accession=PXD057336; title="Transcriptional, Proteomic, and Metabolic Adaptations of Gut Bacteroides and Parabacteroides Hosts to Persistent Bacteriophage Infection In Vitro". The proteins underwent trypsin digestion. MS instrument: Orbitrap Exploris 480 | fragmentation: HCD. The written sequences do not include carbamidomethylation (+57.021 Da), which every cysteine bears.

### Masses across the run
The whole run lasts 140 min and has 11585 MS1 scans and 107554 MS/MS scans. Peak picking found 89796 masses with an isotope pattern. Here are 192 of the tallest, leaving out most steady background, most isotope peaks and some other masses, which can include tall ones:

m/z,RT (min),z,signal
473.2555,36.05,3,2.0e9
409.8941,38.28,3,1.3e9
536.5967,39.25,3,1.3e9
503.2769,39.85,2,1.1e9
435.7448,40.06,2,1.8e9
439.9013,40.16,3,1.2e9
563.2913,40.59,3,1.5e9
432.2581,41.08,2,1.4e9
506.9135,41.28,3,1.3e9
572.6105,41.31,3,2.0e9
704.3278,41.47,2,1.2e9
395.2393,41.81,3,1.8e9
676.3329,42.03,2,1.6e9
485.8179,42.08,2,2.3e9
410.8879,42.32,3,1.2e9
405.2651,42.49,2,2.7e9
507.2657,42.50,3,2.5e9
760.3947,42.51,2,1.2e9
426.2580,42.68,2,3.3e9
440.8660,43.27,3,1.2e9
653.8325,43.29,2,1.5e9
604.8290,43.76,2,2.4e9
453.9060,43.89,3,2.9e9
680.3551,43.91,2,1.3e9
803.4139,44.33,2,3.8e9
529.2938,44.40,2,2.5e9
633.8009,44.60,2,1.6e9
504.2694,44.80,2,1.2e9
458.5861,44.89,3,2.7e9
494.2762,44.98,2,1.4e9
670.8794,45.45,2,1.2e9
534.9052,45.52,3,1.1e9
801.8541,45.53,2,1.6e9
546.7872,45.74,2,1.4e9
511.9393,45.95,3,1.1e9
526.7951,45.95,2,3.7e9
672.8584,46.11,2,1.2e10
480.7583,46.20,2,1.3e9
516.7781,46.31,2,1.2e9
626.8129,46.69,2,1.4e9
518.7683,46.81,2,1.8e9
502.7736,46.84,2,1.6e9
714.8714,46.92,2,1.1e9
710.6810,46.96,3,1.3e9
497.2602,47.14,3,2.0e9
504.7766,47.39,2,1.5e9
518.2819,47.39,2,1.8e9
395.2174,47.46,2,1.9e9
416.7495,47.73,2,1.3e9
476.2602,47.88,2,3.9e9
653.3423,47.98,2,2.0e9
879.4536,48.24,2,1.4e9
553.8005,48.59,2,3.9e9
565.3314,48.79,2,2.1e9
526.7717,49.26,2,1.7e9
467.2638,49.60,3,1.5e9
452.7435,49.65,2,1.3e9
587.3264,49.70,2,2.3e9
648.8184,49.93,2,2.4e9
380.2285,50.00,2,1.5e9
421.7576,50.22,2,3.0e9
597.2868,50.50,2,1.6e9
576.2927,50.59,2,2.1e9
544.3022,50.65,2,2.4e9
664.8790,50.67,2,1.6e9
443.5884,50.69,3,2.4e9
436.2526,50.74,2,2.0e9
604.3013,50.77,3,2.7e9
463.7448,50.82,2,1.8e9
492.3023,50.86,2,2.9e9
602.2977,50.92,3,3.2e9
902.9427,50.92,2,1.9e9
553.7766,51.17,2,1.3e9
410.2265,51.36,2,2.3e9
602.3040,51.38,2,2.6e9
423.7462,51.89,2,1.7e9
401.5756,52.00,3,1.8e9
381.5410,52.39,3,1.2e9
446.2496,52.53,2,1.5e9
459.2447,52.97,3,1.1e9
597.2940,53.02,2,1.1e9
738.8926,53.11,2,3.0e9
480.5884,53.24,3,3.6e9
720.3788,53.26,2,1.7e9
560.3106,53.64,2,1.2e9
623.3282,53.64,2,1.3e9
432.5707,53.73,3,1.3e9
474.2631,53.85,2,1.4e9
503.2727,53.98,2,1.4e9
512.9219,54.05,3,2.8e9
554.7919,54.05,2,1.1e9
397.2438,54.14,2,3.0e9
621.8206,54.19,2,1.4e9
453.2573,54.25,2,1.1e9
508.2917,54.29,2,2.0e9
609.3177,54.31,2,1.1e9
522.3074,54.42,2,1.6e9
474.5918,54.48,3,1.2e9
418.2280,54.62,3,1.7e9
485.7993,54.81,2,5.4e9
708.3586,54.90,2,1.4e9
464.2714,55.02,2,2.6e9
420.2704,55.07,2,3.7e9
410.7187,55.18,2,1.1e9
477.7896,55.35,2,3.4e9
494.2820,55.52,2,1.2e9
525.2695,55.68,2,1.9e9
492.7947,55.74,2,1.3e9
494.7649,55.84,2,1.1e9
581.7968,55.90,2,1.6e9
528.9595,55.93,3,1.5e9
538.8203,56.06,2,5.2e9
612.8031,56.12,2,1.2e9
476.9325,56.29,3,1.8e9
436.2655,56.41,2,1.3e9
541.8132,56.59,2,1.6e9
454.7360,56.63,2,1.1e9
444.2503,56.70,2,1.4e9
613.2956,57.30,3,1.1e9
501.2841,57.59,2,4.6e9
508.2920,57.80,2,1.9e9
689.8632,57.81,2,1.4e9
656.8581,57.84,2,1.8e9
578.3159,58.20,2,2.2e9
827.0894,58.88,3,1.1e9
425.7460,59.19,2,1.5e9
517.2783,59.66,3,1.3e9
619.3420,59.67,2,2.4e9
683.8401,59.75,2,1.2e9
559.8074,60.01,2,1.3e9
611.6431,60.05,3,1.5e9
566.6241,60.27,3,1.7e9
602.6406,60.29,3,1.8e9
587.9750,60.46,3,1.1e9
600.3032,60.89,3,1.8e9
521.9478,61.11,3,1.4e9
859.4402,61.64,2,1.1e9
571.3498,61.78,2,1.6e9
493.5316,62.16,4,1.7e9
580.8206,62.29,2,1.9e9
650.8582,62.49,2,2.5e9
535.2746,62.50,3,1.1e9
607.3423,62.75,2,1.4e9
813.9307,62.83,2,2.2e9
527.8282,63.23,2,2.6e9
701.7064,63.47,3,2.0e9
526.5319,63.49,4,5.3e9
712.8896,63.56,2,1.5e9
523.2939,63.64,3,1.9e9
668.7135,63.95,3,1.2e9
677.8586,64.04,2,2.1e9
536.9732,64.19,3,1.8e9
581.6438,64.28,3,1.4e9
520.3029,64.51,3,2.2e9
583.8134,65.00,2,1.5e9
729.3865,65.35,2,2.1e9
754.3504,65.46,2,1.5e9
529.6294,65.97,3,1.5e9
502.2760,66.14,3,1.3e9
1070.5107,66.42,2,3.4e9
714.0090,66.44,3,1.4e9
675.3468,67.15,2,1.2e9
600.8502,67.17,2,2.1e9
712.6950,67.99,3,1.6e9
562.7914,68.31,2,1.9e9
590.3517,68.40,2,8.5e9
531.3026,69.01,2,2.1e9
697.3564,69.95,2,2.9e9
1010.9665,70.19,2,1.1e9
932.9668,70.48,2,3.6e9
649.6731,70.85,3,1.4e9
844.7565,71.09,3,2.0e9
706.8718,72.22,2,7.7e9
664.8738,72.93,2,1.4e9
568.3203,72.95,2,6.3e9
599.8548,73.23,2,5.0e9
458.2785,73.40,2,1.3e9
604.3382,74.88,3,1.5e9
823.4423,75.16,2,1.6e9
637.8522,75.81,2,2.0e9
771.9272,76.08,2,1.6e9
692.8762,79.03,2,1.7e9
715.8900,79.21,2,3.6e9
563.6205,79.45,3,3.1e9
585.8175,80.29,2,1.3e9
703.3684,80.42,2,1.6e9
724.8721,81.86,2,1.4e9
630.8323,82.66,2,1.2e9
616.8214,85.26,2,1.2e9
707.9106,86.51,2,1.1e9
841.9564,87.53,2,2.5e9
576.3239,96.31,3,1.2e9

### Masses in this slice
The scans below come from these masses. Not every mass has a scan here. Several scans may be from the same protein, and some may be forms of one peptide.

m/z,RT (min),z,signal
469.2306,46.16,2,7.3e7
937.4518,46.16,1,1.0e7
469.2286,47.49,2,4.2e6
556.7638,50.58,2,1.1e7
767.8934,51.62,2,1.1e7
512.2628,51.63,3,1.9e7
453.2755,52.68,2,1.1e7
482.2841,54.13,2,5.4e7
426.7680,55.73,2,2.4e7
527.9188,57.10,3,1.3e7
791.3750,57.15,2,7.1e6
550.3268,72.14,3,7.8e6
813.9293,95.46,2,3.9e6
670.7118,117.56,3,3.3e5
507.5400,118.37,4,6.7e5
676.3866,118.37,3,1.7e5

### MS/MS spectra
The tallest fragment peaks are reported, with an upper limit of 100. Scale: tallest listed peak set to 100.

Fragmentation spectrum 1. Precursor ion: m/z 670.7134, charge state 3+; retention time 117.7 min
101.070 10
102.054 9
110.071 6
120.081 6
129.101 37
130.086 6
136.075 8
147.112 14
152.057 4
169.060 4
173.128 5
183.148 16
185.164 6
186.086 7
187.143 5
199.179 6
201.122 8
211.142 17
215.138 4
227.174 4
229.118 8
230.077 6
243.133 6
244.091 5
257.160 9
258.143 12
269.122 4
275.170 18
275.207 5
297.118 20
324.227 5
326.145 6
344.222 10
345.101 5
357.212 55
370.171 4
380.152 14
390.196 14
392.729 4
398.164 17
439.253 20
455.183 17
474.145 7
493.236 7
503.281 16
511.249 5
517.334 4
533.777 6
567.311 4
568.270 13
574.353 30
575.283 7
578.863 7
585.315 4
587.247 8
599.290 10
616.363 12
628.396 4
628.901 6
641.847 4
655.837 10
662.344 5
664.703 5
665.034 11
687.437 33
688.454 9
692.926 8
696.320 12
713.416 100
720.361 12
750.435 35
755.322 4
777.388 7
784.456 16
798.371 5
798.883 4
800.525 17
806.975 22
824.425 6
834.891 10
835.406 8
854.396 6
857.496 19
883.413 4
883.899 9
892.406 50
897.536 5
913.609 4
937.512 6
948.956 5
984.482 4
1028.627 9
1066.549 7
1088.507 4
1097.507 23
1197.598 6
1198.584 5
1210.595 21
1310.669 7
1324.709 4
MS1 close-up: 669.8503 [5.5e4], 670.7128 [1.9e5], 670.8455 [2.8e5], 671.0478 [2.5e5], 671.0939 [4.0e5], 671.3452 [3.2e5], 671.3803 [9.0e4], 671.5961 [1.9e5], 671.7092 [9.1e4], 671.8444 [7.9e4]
Explained peaks: 357.212 = int(EVK) | 129.101 = y(1)-H2O | 750.435 = y(13)++ | 687.437 = y(6) | 574.353 = y(5) | 1097.507 = b(10) | 806.975 = y(14)++ | 1210.595 = b(11) | 297.118 = b(3) | 857.496 = y(15)++ | 398.164 = b(4) | 800.525 = y(7) | 380.152 = b(4)-H2O | 147.112 = y(1) | 665.034 = p-NH3+++ | 101.070 = Q immonium | 344.222 = y(6)++ | 1028.627 = y(9) | 102.054 = E immonium | 692.926 = y(12)++ | 493.236 = b(5)-H2O | 578.863 = y(10)++ | 130.086 = y(1)-NH3 | 854.396 = b(8) | 662.344 = b(12)++ | 664.703 = p-H2O+++ | 511.249 = b(5) | 275.207 = y(2) | 517.334 = y(4) | 169.060 = b(2) | 370.171 = a(4) | 269.122 = a(3) | 913.609 = y(8) | 628.396 = y(11)++ | 755.322 = b(7)
Top hit: (pyro)-QGQTLDEVKDLLLGELKK - fairly confident
From: Insulinase family protein (DWZ32_15330, A0AB37MAM4, Bacteroides intestinalis)
Probably co-isolated: TSHEIQKIEMLENDDLAPLIDQK (4+, m/z 670.84): 275.170 = y(2) | 326.145 = b(3) | 390.196 = y(3) | 455.183 = b(4) | 503.281 = y(4) | 568.270 = b(5) | 616.363 = y(5) | 713.416 = y(6) | 784.456 = y(7) | 824.425 = b(7) | 897.536 = y(8) | 937.512 = b(8) | 1066.549 = b(9) | 1310.669 = b(11)

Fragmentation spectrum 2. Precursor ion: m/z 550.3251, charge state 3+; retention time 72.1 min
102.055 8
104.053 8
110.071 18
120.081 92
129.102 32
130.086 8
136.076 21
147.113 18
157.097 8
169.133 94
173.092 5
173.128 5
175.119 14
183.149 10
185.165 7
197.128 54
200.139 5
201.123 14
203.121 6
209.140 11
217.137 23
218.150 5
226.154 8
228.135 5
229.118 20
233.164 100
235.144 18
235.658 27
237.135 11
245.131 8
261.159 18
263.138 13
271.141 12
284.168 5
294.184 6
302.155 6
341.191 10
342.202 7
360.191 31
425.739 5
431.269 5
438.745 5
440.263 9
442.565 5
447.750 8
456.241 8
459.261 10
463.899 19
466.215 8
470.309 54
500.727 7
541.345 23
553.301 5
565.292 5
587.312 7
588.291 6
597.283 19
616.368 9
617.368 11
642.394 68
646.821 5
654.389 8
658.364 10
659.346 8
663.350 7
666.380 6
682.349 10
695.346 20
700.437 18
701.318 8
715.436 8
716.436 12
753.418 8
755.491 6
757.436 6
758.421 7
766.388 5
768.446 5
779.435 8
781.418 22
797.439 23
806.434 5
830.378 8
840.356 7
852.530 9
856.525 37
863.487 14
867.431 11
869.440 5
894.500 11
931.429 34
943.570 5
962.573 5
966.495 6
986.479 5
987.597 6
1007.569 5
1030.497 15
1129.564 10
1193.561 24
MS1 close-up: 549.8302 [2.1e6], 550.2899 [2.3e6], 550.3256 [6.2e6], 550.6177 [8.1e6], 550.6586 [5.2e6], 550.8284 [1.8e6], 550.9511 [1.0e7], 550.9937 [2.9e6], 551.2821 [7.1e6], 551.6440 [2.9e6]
Explained peaks: 642.394 = y(6) | 470.309 = y(4) | 235.658 = y(4)++ | 797.439 = b(7) | 541.345 = y(5) | 229.118 = b(2) | 175.119 = y(1) | 201.123 = a(2) | 894.500 = b(8) | 852.530 = y(8) | 102.055 = E immonium | 779.435 = b(7)-H2O | 447.750 = b(8)++ | 654.389 = y(12)++ | 342.202 = b(3) | 666.380 = int(PKETPI) | 438.745 = b(8)-H2O++ | 553.301 = int(PKETP) | 768.446 = y(14)++ | 1007.569 = b(9)
Top hit: LDLPKETPITAPVVR - confident
From: Insulinase family protein (DWZ32_15330, A0AB37MAM4, Bacteroides intestinalis)
Probably co-isolated: FIPVYVTENM(ox)VGHK (3+, m/z 550.62): 147.113 = y(1) | 261.159 = b(2) | 341.191 = y(3) | 440.263 = y(4) | 830.378 = y(7) | 931.429 = y(8) | 1030.497 = y(9) | 1193.561 = y(10)

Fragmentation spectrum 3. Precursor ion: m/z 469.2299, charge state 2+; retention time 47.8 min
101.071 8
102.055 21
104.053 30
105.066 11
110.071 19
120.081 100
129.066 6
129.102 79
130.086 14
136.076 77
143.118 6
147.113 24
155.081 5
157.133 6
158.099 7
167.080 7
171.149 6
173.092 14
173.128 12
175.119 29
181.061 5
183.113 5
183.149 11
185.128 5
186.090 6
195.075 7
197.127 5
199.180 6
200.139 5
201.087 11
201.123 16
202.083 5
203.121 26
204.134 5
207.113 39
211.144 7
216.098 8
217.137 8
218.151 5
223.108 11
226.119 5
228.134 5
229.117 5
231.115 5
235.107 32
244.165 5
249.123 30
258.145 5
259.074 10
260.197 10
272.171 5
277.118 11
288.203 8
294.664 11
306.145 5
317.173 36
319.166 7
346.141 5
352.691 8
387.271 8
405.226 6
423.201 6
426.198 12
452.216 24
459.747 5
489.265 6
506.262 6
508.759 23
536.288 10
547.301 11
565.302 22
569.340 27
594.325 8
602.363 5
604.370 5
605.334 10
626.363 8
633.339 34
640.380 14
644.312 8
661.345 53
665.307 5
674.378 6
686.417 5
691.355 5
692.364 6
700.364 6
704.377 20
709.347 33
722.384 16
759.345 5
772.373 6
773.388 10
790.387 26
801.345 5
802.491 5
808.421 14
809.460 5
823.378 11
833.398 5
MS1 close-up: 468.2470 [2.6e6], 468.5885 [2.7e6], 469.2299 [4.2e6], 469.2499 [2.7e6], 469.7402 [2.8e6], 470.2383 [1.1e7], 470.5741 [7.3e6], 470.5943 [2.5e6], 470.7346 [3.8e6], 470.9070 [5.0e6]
Explained peaks: 120.081 = F immonium | 661.345 = y(5) | 249.123 = a(2) | 175.119 = y(1) | 790.387 = y(6) | 102.055 = E immonium | 547.301 = y(4) | 277.118 = b(2) | 644.312 = y(5)-NH3 | 387.271 = y(3) | 288.203 = y(2) | 772.373 = y(6)-H2O
Top hit: FENCVIR - confident
From: Insulinase family protein (DWZ32_15330, A0AB37MAM4, Bacteroides intestinalis)

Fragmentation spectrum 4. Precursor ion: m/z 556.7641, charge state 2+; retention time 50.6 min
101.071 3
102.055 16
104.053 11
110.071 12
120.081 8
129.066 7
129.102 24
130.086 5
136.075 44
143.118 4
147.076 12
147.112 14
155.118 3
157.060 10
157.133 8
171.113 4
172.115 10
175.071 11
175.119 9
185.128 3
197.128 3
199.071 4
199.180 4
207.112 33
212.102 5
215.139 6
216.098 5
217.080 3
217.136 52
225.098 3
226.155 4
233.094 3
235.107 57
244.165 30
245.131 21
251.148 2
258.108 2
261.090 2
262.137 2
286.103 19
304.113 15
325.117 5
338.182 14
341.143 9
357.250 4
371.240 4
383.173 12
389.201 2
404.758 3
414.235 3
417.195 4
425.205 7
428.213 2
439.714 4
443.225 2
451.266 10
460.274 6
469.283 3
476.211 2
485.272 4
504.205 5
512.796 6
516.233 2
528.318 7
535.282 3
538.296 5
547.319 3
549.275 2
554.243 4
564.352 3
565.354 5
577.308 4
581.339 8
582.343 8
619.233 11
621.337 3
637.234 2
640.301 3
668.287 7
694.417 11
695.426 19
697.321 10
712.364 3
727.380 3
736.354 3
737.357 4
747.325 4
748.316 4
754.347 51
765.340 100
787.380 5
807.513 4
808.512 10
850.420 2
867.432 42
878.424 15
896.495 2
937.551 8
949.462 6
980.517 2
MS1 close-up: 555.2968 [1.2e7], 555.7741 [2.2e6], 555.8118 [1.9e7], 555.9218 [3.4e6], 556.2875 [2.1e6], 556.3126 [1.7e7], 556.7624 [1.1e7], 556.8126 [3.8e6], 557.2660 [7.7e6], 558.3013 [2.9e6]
Explained peaks: 765.340 = y(6) | 235.107 = b(2) | 136.075 = Y immonium | 207.112 = a(2) | 129.102 = y(1)-H2O | 102.055 = E immonium | 878.424 = y(7) | 147.112 = y(1) | 383.173 = y(6)++ | 619.233 = int(PNEYD) | 341.143 = int(PNE) | 668.287 = y(5) | 425.205 = y(3) | 949.462 = y(8) | 130.086 = y(1)-NH3 | 504.205 = int(PNEY) | 554.243 = y(4) | 439.714 = y(7)++ | 747.325 = y(6)-H2O | 748.316 = y(6)-NH3 | 262.137 = y(2)
Top hit: YAIPNEYDK - confident
From: Insulinase family protein (DWZ32_15330, A0AB37MAM4, Bacteroides intestinalis)
Probably co-isolated: MIIGGGSAYSR (2+, m/z 556.28): 175.119 = y(1) | 245.131 = b(2) | 640.301 = y(6) | 697.321 = y(7) | 754.347 = y(8) | 867.432 = y(9) | 980.517 = y(10)

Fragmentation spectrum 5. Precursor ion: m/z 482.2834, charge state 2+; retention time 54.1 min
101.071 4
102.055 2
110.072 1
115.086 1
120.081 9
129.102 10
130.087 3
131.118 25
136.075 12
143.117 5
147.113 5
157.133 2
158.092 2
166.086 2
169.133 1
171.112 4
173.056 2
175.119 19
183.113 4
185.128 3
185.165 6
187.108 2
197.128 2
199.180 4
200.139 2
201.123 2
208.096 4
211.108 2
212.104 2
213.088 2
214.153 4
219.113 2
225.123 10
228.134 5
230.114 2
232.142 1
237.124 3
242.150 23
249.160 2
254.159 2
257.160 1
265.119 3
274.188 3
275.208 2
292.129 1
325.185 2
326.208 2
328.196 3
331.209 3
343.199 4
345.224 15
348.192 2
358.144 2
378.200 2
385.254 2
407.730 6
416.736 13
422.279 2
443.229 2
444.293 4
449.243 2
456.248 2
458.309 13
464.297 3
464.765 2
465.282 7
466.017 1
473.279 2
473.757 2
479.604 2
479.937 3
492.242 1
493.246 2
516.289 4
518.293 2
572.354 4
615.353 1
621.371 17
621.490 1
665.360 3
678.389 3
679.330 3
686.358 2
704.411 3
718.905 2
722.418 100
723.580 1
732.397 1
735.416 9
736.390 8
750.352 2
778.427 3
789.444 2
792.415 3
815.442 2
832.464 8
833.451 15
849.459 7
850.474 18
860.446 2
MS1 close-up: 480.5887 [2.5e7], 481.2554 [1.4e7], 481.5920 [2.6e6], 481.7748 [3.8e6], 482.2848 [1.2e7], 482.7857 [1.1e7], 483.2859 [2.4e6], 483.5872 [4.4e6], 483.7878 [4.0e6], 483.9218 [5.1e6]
Explained peaks: 722.418 = y(6) | 242.150 = b(2) | 175.119 = y(1) | 850.474 = y(7) | 621.371 = y(5) | 833.451 = y(7)-NH3 | 345.224 = y(3) | 458.309 = y(4) | 416.736 = y(7)-H2O++ | 136.075 = Y immonium | 225.123 = b(2)-NH3 | 832.464 = y(7)-H2O | 143.117 = int(AV-CO) | 171.112 = int(AV) | 214.153 = a(2) | 343.199 = b(3) | 101.071 = Q immonium | 265.119 = int(TY) | 704.411 = y(6)-H2O | 328.196 = y(3)-NH3 | 274.188 = y(2) | 185.128 = int(IA) | 237.124 = int(TY-CO) | 158.092 = y(1)-NH3 | 378.200 = int(TYI) | 230.114 = int(QT) | 325.185 = b(3)-H2O | 473.279 = p-H2O++ | 157.133 = int(IA-CO) | 348.192 = int(YIA) | 212.104 = int(QT-H2O) | 789.444 = b(7) | 257.160 = y(2)-NH3
Top hit: IQTYIAVR - confident
From: Insulinase family protein (DWZ32_15330, A0AB37MAM4, Bacteroides intestinalis)
Probably co-isolated: LNYQIVGR (2+, m/z 481.78): 228.134 = b(2) | 232.142 = y(2) | 331.209 = y(3) | 444.293 = y(4) | 572.354 = y(5) | 735.416 = y(6) | 849.459 = y(7)

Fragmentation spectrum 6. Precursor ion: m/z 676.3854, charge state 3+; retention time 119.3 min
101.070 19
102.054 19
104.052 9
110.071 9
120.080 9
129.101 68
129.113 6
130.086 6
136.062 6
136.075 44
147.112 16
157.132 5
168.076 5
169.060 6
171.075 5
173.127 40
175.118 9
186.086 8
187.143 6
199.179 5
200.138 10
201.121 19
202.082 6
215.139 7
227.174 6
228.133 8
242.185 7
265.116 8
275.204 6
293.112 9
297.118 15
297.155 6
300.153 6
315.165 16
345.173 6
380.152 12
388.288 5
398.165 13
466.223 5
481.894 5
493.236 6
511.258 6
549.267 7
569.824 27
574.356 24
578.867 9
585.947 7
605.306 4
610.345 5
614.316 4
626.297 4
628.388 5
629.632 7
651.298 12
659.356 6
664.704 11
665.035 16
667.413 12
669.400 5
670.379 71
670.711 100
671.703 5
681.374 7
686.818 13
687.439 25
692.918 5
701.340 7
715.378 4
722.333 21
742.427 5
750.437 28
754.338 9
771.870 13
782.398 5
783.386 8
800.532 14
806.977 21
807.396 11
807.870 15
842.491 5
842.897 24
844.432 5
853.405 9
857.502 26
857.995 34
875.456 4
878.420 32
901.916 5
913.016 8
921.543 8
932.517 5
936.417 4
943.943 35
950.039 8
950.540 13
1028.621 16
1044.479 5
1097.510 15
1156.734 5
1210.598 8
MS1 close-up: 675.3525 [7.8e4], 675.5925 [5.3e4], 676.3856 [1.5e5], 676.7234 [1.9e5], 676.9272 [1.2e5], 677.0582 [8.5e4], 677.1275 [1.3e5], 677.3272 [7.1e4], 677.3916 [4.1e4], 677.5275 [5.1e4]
Compared with scan 1, this peptide measures about 17.02 Da heavier. The peaks in common include scan 1's y(6), y(7), y(9), y(10)++, y(12)++, y(13)++, y(14)++ and y(15)++.
Explained peaks: 670.711 = p-NH3+++ | 670.379 = p-H2O+++ | 129.101 = y(1)-H2O | 750.437 = y(13)++ | 857.502 = y(15)++ | 687.439 = y(6) | 574.356 = y(5) | 806.977 = y(14)++ | 102.054 = E immonium | 101.070 = a(1) | 147.112 = y(1) | 1028.621 = y(9) | 1097.510 = b(10)-NH3 | 297.118 = b(3)-NH3 | 800.532 = y(7) | 398.165 = b(4)-NH3 | 950.540 = y(17)++ M+1 | 578.867 = y(10)++ | 754.338 = b(7)-H2O | 853.405 = b(8)-H2O | 186.086 = b(2) | 1210.598 = b(11)-NH3 | 913.016 = y(16)-NH3++ | 950.039 = y(17)++ | 921.543 = y(16)++ | 549.267 = b(10)-NH3++ | 215.139 = int(TL) | 242.185 = int(LK) | 169.060 = b(2)-NH3 | 130.086 = y(1)-NH3 | 511.258 = b(5)-NH3 | 227.174 = int(LL) | 187.143 = int(TL-CO) | 275.204 = y(2) | 300.153 = int(LGE) | 692.918 = y(12)++ | 388.288 = y(3) | 199.179 = int(LL-CO) | 932.517 = b(17)-NH3++ | 1156.734 = y(10) | 168.076 = b(2)-H2O | 605.306 = b(11)-H2O++ | 614.316 = b(11)++
Top hit: QGQTLDEVKDLLLGELKK - confident
From: Insulinase family protein (DWZ32_15330, A0AB37MAM4, Bacteroides intestinalis)
Probably co-isolated: TVNLSEGVYESNSIMAAAVAAHECGHAVQHAR (5+, m/z 676.72): 175.118 = y(1) | 201.121 = b(2) | 315.165 = b(3) | 610.345 = y(5) | 681.374 = y(6) | 701.340 = b(7) | 875.456 = y(8)

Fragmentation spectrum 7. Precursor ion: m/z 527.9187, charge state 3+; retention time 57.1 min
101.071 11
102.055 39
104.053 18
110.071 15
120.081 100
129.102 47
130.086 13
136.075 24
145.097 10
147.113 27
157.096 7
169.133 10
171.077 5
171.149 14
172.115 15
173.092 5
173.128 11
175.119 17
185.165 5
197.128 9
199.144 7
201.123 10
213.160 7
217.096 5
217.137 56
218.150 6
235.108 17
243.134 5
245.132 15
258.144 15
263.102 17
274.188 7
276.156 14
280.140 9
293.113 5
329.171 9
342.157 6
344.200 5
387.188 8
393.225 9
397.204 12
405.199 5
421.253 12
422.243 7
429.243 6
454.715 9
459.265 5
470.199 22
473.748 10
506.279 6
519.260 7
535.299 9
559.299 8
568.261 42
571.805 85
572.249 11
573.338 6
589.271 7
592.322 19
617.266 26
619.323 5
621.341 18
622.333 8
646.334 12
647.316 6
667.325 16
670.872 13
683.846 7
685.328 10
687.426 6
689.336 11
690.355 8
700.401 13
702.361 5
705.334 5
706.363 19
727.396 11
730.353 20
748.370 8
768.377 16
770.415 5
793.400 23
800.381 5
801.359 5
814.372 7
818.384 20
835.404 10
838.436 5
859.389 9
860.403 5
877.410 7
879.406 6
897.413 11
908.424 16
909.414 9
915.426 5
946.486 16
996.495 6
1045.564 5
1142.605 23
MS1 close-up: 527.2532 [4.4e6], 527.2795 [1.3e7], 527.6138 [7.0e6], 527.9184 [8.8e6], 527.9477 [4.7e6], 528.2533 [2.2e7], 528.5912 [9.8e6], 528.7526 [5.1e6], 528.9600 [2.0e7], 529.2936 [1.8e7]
Explained peaks: 120.081 = F immonium | 129.102 = y(1)-H2O | 568.261 = y(4) | 102.055 = E immonium | 147.113 = y(1) | 136.075 = Y immonium | 768.377 = y(6) | 667.325 = y(5) | 110.071 = H immonium | 258.144 = y(2)-H2O | 276.156 = y(2) | 130.086 = y(1)-NH3 | 572.249 = b(5) | 897.413 = y(7) | 689.336 = y(11)++ | 685.328 = b(6) | 387.188 = y(3)-H2O | 814.372 = b(7) | 589.271 = b(10)++ | 996.495 = b(9)-H2O | 879.406 = y(7)-H2O | 342.157 = b(3) | 915.426 = b(8) | 405.199 = y(3)
Top hit: GFHTELETVYEEK - confident
From: Insulinase family protein (DWZ32_15330, A0AB37MAM4, Bacteroides intestinalis)
Probably co-isolated: FDFSHFQK (2+, m/z 528.25): 263.102 = b(2) | 422.243 = y(3) | 559.299 = y(4) | 646.334 = y(5) | 793.400 = y(6) | 908.424 = y(7)

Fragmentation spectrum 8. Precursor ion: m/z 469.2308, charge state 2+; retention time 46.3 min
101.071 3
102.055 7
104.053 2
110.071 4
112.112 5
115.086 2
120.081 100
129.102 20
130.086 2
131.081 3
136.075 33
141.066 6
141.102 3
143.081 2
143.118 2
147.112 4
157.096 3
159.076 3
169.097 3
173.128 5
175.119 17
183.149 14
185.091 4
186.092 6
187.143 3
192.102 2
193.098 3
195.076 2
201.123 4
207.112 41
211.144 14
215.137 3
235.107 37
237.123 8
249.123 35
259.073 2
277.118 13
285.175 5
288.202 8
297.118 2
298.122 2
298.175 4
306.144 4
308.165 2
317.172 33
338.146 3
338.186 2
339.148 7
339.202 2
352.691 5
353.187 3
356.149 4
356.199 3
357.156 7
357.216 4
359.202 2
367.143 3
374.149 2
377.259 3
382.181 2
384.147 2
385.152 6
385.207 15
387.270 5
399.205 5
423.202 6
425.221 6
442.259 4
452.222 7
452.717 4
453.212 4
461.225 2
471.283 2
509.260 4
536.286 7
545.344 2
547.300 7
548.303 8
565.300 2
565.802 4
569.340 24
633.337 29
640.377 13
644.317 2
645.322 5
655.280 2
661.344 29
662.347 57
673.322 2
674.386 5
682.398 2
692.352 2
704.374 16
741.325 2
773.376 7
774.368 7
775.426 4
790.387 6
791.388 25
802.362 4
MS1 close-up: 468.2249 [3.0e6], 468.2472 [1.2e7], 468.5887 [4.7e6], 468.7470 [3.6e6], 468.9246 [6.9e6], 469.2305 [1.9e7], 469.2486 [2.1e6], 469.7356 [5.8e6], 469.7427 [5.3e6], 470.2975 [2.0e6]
Same precursor as scan 3. Shared peaks include that scan's b(2), y(1), y(2), y(3), y(4), y(5) and y(6).
Explained peaks: 120.081 = F immonium | 249.123 = a(2) | 661.344 = y(5) | 175.119 = y(1) | 277.118 = b(2) | 288.202 = y(2) | 102.055 = E immonium | 547.300 = y(4) | 790.387 = y(6) | 387.270 = y(3) | 644.317 = y(5)-NH3 | 374.149 = int(NCV)
Top hit: FENCVIR - confident
From: Insulinase family protein (DWZ32_15330, A0AB37MAM4, Bacteroides intestinalis)

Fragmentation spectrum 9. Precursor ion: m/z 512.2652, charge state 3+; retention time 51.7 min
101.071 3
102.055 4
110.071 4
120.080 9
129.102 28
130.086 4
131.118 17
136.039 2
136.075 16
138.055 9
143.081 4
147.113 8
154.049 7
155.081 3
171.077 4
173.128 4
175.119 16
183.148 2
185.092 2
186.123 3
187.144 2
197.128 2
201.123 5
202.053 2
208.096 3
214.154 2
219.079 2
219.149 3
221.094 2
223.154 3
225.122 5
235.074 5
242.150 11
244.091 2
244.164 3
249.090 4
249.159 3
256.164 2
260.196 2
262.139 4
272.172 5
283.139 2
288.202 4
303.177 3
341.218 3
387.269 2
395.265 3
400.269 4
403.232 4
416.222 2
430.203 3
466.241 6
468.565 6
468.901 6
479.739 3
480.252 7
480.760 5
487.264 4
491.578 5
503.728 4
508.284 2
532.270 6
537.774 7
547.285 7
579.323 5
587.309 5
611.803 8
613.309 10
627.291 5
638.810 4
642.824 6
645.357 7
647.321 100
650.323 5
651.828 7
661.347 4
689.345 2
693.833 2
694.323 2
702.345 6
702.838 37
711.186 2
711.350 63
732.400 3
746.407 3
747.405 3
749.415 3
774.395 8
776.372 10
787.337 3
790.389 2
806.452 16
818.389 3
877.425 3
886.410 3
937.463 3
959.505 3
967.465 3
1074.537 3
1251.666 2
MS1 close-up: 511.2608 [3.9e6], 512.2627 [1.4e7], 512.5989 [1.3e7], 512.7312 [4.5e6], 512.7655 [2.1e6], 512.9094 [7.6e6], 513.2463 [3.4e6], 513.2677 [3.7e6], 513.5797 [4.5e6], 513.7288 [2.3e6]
Compared with scan 8, the neutral mass is about 597.33 Da heavier. The peaks in common include scan 8's y(1), y(2), y(3), y(5) and y(6).
Explained peaks: 647.321 = y(10)++ | 711.350 = y(11)++ | 702.838 = y(11)-NH3++ | 175.119 = y(1) | 242.150 = b(2) | 120.080 = F immonium | 611.803 = y(9)++ | 547.285 = y(8)++ | 702.345 = y(11)-H2O++ | 225.122 = b(2)-NH3 | 102.055 = E immonium | 661.347 = y(5) | 638.810 = y(10)-NH3++ | 288.202 = y(2) | 937.463 = y(7) | 101.071 = Q immonium | 387.269 = y(3) | 790.389 = y(6) | 214.154 = a(2) | 244.091 = int(EN)
Top hit: IQAERFENCVIR - confident
From: Insulinase family protein (DWZ32_15330, A0AB37MAM4, Bacteroides intestinalis)
Probably co-isolated: SM(ox)EVDGKEIEIDR (3+, m/z 512.91): 235.074 = b(2) | 403.232 = y(3) | 532.270 = y(4) | 645.357 = y(5) | 774.395 = y(6) | 1074.537 = y(9)

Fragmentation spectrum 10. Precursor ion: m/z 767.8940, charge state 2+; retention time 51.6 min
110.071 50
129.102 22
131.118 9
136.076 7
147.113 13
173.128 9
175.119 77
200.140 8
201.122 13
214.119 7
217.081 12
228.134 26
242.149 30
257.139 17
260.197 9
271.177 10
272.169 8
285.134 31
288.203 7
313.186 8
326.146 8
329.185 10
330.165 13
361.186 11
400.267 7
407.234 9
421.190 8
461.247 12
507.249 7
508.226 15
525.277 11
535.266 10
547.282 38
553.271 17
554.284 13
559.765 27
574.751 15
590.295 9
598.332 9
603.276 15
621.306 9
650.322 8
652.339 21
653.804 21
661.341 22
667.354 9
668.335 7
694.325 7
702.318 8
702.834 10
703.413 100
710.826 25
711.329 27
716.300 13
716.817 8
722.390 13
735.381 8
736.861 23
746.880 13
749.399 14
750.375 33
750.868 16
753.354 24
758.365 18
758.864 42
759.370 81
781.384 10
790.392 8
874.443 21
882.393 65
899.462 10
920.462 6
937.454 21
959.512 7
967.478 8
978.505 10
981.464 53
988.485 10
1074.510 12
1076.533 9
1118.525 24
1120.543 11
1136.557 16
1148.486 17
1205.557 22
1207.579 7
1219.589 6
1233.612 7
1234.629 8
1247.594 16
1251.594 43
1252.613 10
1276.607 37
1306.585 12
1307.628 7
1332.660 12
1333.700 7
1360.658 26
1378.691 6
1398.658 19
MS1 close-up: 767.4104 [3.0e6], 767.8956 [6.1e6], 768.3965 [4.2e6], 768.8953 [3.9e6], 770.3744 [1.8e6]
Same neutral mass as scan 9, in a different charge state and at about the same time. Shared peaks include scan 9's b(2), y(1), y(2), y(5), y(6), y(7) and y(8)++.
Explained peaks: 759.370 = p-NH3++ | 175.119 = y(1) | 547.282 = y(8)++ | 1276.607 = y(10)-NH3 | 242.149 = b(2) | 1360.658 = b(11) | 1205.557 = y(9)-NH3 | 661.341 = y(5) | 874.443 = b(7) | 937.454 = y(7) | 1247.594 = b(10) | 271.177 = y(2)-NH3 | 702.834 = y(11)-NH3++ | 988.485 = b(8) | 598.332 = b(5) | 1076.533 = y(8)-NH3 | 790.392 = y(6) | 313.186 = b(3) | 288.203 = y(2) | 1219.589 = a(10)
Top hit: IQAERFENCVIR - confident
From: Insulinase family protein (DWZ32_15330, A0AB37MAM4, Bacteroides intestinalis)

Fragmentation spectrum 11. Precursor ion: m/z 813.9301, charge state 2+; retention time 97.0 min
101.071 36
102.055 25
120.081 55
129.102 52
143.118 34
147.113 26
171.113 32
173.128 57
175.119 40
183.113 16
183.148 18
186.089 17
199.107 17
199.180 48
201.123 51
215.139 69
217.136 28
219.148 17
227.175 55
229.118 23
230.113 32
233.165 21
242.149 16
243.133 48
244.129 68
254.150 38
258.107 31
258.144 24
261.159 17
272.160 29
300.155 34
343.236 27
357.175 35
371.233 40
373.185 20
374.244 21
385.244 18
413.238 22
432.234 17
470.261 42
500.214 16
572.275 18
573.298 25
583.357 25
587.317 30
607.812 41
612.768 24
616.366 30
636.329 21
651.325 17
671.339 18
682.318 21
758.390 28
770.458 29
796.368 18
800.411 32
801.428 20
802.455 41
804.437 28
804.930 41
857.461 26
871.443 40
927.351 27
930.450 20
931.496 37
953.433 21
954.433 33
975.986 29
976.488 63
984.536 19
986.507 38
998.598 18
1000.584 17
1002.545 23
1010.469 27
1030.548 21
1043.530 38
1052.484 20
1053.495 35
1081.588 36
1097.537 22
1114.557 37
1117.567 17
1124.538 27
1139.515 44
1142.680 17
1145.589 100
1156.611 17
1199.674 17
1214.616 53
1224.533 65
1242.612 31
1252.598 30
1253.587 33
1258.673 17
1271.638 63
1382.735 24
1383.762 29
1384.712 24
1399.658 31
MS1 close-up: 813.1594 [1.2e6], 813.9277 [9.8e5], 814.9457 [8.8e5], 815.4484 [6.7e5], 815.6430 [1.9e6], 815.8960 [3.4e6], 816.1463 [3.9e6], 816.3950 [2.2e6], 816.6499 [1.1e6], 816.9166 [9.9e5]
Explained peaks: 215.139 = a(2) | 1271.638 = y(12) | 1214.616 = y(11) | 243.133 = b(2) | 607.812 = y(11)++ | 802.455 = y(7) | 804.930 = p-H2O++ | 175.119 = y(1) | 931.496 = y(8) | 616.366 = y(5) | 102.055 = a(1) | 1384.712 = y(13) | 258.144 = int(SVA) | 1002.545 = y(9) | 413.238 = b(4) | 636.329 = y(12)++ | 984.536 = y(9)-H2O | 385.244 = a(4) | 432.234 = y(3) | 1117.567 = y(10)
Top hit: EILGPDAESVALAWR - confident
From: Insulinase family protein (DWZ32_15330, A0AB37MAM4, Bacteroides intestinalis)

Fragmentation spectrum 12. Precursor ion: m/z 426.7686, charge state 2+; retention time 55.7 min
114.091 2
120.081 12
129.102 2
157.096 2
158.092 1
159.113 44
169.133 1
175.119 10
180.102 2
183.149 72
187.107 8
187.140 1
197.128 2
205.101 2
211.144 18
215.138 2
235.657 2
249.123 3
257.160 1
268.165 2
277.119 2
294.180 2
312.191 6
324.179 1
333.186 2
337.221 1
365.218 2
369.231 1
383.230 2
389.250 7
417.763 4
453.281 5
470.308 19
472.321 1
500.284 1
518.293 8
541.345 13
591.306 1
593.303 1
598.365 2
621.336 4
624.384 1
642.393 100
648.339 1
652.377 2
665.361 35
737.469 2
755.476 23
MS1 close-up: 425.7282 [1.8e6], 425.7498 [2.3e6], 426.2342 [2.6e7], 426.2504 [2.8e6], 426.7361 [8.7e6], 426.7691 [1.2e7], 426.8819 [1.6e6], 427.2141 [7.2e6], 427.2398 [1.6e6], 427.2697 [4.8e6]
Compared with scan 2, this peptide measures about 796.43 Da lighter. The peaks in common include that scan's y(1), y(4), y(4)++, y(5) and y(6). Shifted by that mass: scan 2's b(9) to 211.144 (b(2) here).
Explained peaks: 642.393 = y(6) | 183.149 = a(2) | 755.476 = y(7) | 470.308 = y(4) | 211.144 = b(2) | 541.345 = y(5) | 175.119 = y(1) | 312.191 = b(3) | 453.281 = y(4)-NH3 | 417.763 = p-H2O++ | 294.180 = b(3)-H2O | 215.138 = int(IT) | 383.230 = b(4) | 197.128 = int(PV) | 737.469 = y(7)-H2O | 365.218 = b(4)-H2O | 268.165 = int(APV) | 235.657 = y(4)++ | 257.160 = y(2)-NH3 | 169.133 = int(PV-CO) | 624.384 = y(6)-H2O | 158.092 = y(1)-NH3
Top hit: PITAPVVR - confident
From: Insulinase family protein (DWZ32_15330, A0AB37MAM4, Bacteroides intestinalis)

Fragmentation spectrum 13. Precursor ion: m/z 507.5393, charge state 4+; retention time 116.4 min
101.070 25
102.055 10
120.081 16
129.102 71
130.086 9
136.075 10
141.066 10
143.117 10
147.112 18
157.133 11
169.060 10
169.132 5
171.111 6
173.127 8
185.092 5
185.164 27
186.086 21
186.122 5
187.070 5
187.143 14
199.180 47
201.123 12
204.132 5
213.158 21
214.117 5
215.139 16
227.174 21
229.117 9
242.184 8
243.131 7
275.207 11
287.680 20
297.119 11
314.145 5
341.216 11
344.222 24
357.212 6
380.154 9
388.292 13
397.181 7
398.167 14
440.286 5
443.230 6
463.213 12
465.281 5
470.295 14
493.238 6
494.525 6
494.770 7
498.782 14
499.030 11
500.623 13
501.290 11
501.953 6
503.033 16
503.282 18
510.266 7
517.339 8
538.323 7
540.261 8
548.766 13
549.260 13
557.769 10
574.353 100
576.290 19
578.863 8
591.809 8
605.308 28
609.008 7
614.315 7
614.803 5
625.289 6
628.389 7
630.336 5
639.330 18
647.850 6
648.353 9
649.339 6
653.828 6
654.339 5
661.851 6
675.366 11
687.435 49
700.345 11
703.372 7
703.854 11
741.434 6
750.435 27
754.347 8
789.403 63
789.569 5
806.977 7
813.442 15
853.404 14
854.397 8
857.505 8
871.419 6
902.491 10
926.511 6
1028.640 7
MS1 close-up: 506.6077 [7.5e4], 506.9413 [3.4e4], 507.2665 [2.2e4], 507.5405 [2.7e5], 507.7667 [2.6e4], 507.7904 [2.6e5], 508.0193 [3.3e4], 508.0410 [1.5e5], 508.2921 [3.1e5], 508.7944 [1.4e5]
The same neutral mass as scan 6, at another charge, but 3 min earlier. The peaks in common include scan 6's y(3), y(5), y(6), y(9), y(10)++, y(13)++, y(14)++ and y(15)++.
Explained peaks: 574.353 = y(5) | 129.102 = y(1)-H2O | 687.435 = y(6) | 199.180 = int(LL-CO) | 605.308 = b(11)-H2O++ | 750.435 = y(13)++ | 101.070 = a(1) | 344.222 = y(6)++ | 227.174 = int(LL) | 186.086 = b(2) | 287.680 = y(5)++ | 147.112 = y(1) | 503.282 = p-NH3++++ | 215.139 = int(TL) | 503.033 = p-H2O++++ | 187.143 = int(TL-CO) | 470.295 = int(KDLL) | 398.167 = b(4)-NH3 | 853.404 = b(8)-H2O | 548.766 = b(10)-H2O++ | 500.623 = y(13)+++ | 549.260 = b(10)-NH3++ | 388.292 = y(3) | 201.123 = int(LD-CO) | 297.119 = b(3)-NH3 | 275.207 = y(2) | 143.117 = int(LG-CO) | 557.769 = b(10)++ | 169.060 = b(2)-NH3 | 102.055 = E immonium | 229.117 = int(LD) | 130.086 = y(1)-NH3 | 578.863 = y(10)++ | 857.505 = y(15)++ | 854.397 = b(8)-NH3 | 517.339 = y(4) | 242.184 = int(LK) | 754.347 = b(7)-H2O | 510.266 = b(5)-H2O | 397.181 = b(4)-H2O | 1028.640 = y(9) | 806.977 = y(14)++ | 243.131 = int(EL) | 538.323 = y(14)+++ | 614.315 = b(11)++ | 871.419 = b(8) | 661.851 = b(12)-H2O++ | 625.289 = b(6)-H2O | 171.111 = int(LG) | 357.212 = int(EVK) | 741.434 = y(13)-H2O++ | 314.145 = b(3) | 187.070 = int(GE)
Top hit: QGQTLDEVKDLLLGELKK - confident
From: Insulinase family protein (DWZ32_15330, A0AB37MAM4, Bacteroides intestinalis)

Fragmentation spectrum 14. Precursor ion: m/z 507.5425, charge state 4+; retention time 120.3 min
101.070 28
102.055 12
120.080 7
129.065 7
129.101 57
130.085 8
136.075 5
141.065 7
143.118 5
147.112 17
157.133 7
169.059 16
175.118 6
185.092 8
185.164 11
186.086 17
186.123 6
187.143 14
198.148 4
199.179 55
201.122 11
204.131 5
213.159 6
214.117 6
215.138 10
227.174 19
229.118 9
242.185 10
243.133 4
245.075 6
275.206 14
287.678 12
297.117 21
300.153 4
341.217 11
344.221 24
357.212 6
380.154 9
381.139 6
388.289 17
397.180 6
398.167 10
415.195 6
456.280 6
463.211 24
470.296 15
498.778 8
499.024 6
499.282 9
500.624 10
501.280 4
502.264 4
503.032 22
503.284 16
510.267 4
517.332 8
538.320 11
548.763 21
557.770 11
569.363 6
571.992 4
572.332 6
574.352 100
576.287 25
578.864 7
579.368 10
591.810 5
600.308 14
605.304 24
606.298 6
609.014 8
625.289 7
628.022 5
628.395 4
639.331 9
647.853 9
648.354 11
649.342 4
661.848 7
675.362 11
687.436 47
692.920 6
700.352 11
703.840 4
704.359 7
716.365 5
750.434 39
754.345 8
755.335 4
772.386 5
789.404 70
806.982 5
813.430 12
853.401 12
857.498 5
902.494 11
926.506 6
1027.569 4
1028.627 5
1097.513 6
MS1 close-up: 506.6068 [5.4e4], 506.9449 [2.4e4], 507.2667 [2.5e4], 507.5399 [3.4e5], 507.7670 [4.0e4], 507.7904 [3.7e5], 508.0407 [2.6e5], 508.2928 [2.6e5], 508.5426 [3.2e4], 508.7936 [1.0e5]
The same neutral mass as scan 6, in a different charge state. The peaks in common include scan 6's y(5), y(6), y(9), y(10)++, y(12)++, y(13)++, y(14)++ and y(15)++.
Explained peaks: 574.352 = y(5) | 129.101 = y(1)-H2O | 687.436 = y(6) | 750.434 = y(13)++ | 101.070 = a(1) | 605.304 = b(11)-H2O++ | 344.221 = y(6)++ | 503.032 = p-H2O++++ | 548.763 = b(10)-H2O++ | 297.117 = b(3)-NH3 | 147.112 = y(1) | 388.289 = y(3) | 186.086 = b(2) | 169.059 = b(2)-NH3 | 503.284 = p-NH3++++ | 470.296 = int(KDLL) | 187.143 = int(TL-CO) | 275.206 = y(2) | 287.678 = y(5)++ | 853.401 = b(8)-H2O | 102.055 = E immonium | 201.122 = int(LD-CO) | 557.770 = b(10)++ | 538.320 = y(14)+++ | 500.624 = y(13)+++ | 398.167 = b(4)-NH3 | 215.138 = int(TL) | 242.185 = int(LK) | 229.118 = int(LD) | 130.085 = y(1)-NH3 | 517.332 = y(4) | 625.289 = b(6)-H2O | 661.848 = b(12)-H2O++ | 578.864 = y(10)++ | 1097.513 = b(10)-NH3 | 415.195 = b(4) | 357.212 = int(EVK) | 245.075 = int(DE) | 397.180 = b(4)-H2O | 456.280 = int(VKDL) | 692.920 = y(12)++ | 1028.627 = y(9) | 806.982 = y(14)++ | 857.498 = y(15)++ | 300.153 = int(LGE) | 628.395 = y(11)++ | 510.267 = b(5)-H2O | 243.133 = int(EL)
Top hit: QGQTLDEVKDLLLGELKK - confident
From: Insulinase family protein (DWZ32_15330, A0AB37MAM4, Bacteroides intestinalis)
Probably co-isolated: IINVLGSDGK (2+, m/z 508.29): 204.131 = y(2) | 227.174 = b(2) | 341.217 = b(3) | 463.211 = y(5) | 675.362 = y(7) | 789.404 = y(8) | 902.494 = y(9)

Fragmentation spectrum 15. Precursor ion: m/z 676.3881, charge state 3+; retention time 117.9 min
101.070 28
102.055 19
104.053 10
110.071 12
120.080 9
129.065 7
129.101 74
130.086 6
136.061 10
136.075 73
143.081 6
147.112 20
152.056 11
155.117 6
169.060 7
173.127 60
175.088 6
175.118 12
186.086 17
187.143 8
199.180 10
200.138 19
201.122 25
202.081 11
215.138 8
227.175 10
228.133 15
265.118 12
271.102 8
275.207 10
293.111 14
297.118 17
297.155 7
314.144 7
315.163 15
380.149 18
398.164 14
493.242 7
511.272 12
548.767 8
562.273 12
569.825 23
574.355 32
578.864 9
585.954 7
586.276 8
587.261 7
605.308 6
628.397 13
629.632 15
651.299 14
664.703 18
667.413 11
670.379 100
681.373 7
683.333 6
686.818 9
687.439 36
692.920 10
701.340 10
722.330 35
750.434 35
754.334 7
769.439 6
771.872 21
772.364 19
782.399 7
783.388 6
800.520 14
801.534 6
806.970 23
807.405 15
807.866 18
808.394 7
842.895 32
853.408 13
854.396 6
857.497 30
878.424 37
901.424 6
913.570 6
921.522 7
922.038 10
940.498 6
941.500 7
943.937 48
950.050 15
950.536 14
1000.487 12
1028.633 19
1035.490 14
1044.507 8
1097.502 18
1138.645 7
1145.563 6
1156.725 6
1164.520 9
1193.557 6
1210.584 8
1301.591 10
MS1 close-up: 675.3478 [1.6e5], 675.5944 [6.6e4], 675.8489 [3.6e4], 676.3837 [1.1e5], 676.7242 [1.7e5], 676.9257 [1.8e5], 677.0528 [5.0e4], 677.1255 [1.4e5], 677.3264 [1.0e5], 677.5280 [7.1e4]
The same neutral mass as scan 14, in a different charge state, but 2 min earlier. Recurring here: scan 14's y(6), y(9), y(10)++, y(11)++, y(12)++, y(13)++, y(14)++ and y(15)++.
Explained peaks: 670.379 = p-H2O+++ | 129.101 = y(1)-H2O | 687.439 = y(6) | 750.434 = y(13)++ | 574.355 = y(5) | 857.497 = y(15)++ | 101.070 = a(1) | 806.970 = y(14)++ | 147.112 = y(1) | 102.055 = E immonium | 1028.633 = y(9) | 1097.502 = b(10)-NH3 | 297.118 = b(3)-NH3 | 186.086 = b(2) | 950.050 = y(17)++ | 800.520 = y(7) | 398.164 = b(4)-NH3 | 628.397 = y(11)++ | 853.408 = b(8)-H2O | 275.207 = y(2) | 692.920 = y(12)++ | 578.864 = y(10)++ | 1210.584 = b(11)-NH3 | 548.767 = b(10)-H2O++ | 754.334 = b(7)-H2O | 169.060 = b(2)-NH3 | 921.522 = y(16)++ | 314.144 = b(3) | 1156.725 = y(10) | 605.308 = b(11)-H2O++ | 854.396 = b(8)-NH3 | 130.086 = y(1)-NH3
Top hit: QGQTLDEVKDLLLGELKK - fairly confident
From: Insulinase family protein (DWZ32_15330, A0AB37MAM4, Bacteroides intestinalis)
Probably co-isolated: TVNLSEGVYESNSIMAAAVAAHECGHAVQHAR (5+, m/z 676.72): 175.118 = y(1) | 201.122 = b(2) | 315.163 = b(3) | 511.272 = y(4) | 681.373 = y(6) | 701.340 = b(7) | 1035.490 = y(9) | 1164.520 = y(10) | 1301.591 = y(11)

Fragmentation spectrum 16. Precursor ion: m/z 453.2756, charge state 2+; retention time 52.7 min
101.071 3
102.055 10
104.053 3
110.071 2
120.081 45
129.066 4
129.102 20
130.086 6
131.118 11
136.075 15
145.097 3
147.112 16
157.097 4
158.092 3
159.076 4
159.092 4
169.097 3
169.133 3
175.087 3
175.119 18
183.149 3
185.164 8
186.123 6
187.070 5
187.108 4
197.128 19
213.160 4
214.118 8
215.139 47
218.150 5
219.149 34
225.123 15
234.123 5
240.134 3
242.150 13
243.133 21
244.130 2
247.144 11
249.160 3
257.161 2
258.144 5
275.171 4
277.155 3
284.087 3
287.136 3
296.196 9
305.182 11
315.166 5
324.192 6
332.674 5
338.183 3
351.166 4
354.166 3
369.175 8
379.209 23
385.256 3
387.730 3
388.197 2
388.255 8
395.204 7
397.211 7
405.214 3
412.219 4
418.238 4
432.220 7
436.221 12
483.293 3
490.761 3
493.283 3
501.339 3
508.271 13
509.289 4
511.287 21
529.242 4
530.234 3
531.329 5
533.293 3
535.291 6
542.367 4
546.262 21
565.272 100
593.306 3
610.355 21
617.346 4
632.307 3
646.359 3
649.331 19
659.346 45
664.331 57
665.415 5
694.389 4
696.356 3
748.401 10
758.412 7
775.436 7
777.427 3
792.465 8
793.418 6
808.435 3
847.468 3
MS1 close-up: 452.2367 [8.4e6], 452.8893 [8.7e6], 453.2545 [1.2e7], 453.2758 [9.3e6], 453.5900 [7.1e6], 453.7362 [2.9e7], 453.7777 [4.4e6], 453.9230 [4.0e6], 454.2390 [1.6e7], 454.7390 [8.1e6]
Explained peaks: 129.102 = y(1)-H2O | 147.112 = y(1) | 136.075 = Y immonium | 225.123 = b(2)-NH3 | 242.150 = b(2) | 388.255 = y(3) | 792.465 = y(6) | 775.436 = y(6)-NH3 | 324.192 = y(5)-NH3++ | 130.086 = y(1)-NH3 | 258.144 = y(2)-NH3 | 275.171 = y(2) | 405.214 = b(3) | 501.339 = y(4) | 101.071 = Q immonium | 257.161 = y(2)-H2O
Top hit: IQYILQK - fairly confident
From: Pyridoxine/pyridoxamine 5'-phosphate oxidase (pdxH, A0A6N2S3G8, Bacteroides intestinalis)
Probably co-isolated: KDAPVVVNVMSAK (3+, m/z 453.25): 218.150 = y(2) | 244.130 = b(2) | 305.182 = y(3) | 315.166 = b(3) | 412.219 = b(4) | 436.221 = y(4) | 511.287 = b(5) | 535.291 = y(5) | 610.355 = b(6) | 649.331 = y(6) | 748.401 = y(7) | 847.468 = y(8)

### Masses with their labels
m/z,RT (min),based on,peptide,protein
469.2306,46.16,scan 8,FENCVIR,Insulinase family protein (A0AB37MAM4)
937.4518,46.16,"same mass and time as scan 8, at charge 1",FENCVIR,Insulinase family protein (A0AB37MAM4)
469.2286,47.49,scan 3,FENCVIR,Insulinase family protein (A0AB37MAM4)
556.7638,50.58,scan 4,YAIPNEYDK,Insulinase family protein (A0AB37MAM4)
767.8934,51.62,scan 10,IQAERFENCVIR,Insulinase family protein (A0AB37MAM4)
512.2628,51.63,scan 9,IQAERFENCVIR,Insulinase family protein (A0AB37MAM4)
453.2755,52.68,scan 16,IQYILQK,pdxH
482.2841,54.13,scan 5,IQTYIAVR,Insulinase family protein (A0AB37MAM4)
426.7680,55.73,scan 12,PITAPVVR,Insulinase family protein (A0AB37MAM4)
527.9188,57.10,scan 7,GFHTELETVYEEK,Insulinase family protein (A0AB37MAM4)
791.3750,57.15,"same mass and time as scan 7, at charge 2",GFHTELETVYEEK,Insulinase family protein (A0AB37MAM4)
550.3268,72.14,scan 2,LDLPKETPITAPVVR,Insulinase family protein (A0AB37MAM4)
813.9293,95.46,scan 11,EILGPDAESVALAWR,Insulinase family protein (A0AB37MAM4)
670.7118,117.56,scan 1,(pyro)-QGQTLDEVKDLLLGELKK,Insulinase family protein (A0AB37MAM4)
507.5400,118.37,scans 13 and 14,QGQTLDEVKDLLLGELKK,Insulinase family protein (A0AB37MAM4)
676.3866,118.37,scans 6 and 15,QGQTLDEVKDLLLGELKK,Insulinase family protein (A0AB37MAM4)

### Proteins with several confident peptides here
- Scans 1, 2, 3, 4, 5, 6, 7, 8, 9, 10, 11, 12, 13, 14 and 15: 9 peptides of Insulinase family protein (DWZ32_15330, A0AB37MAM4, Bacteroides intestinalis). These scans cover residues 61-68, 144-152, 188-212, 303-332 and 393-410 of its 972 residues.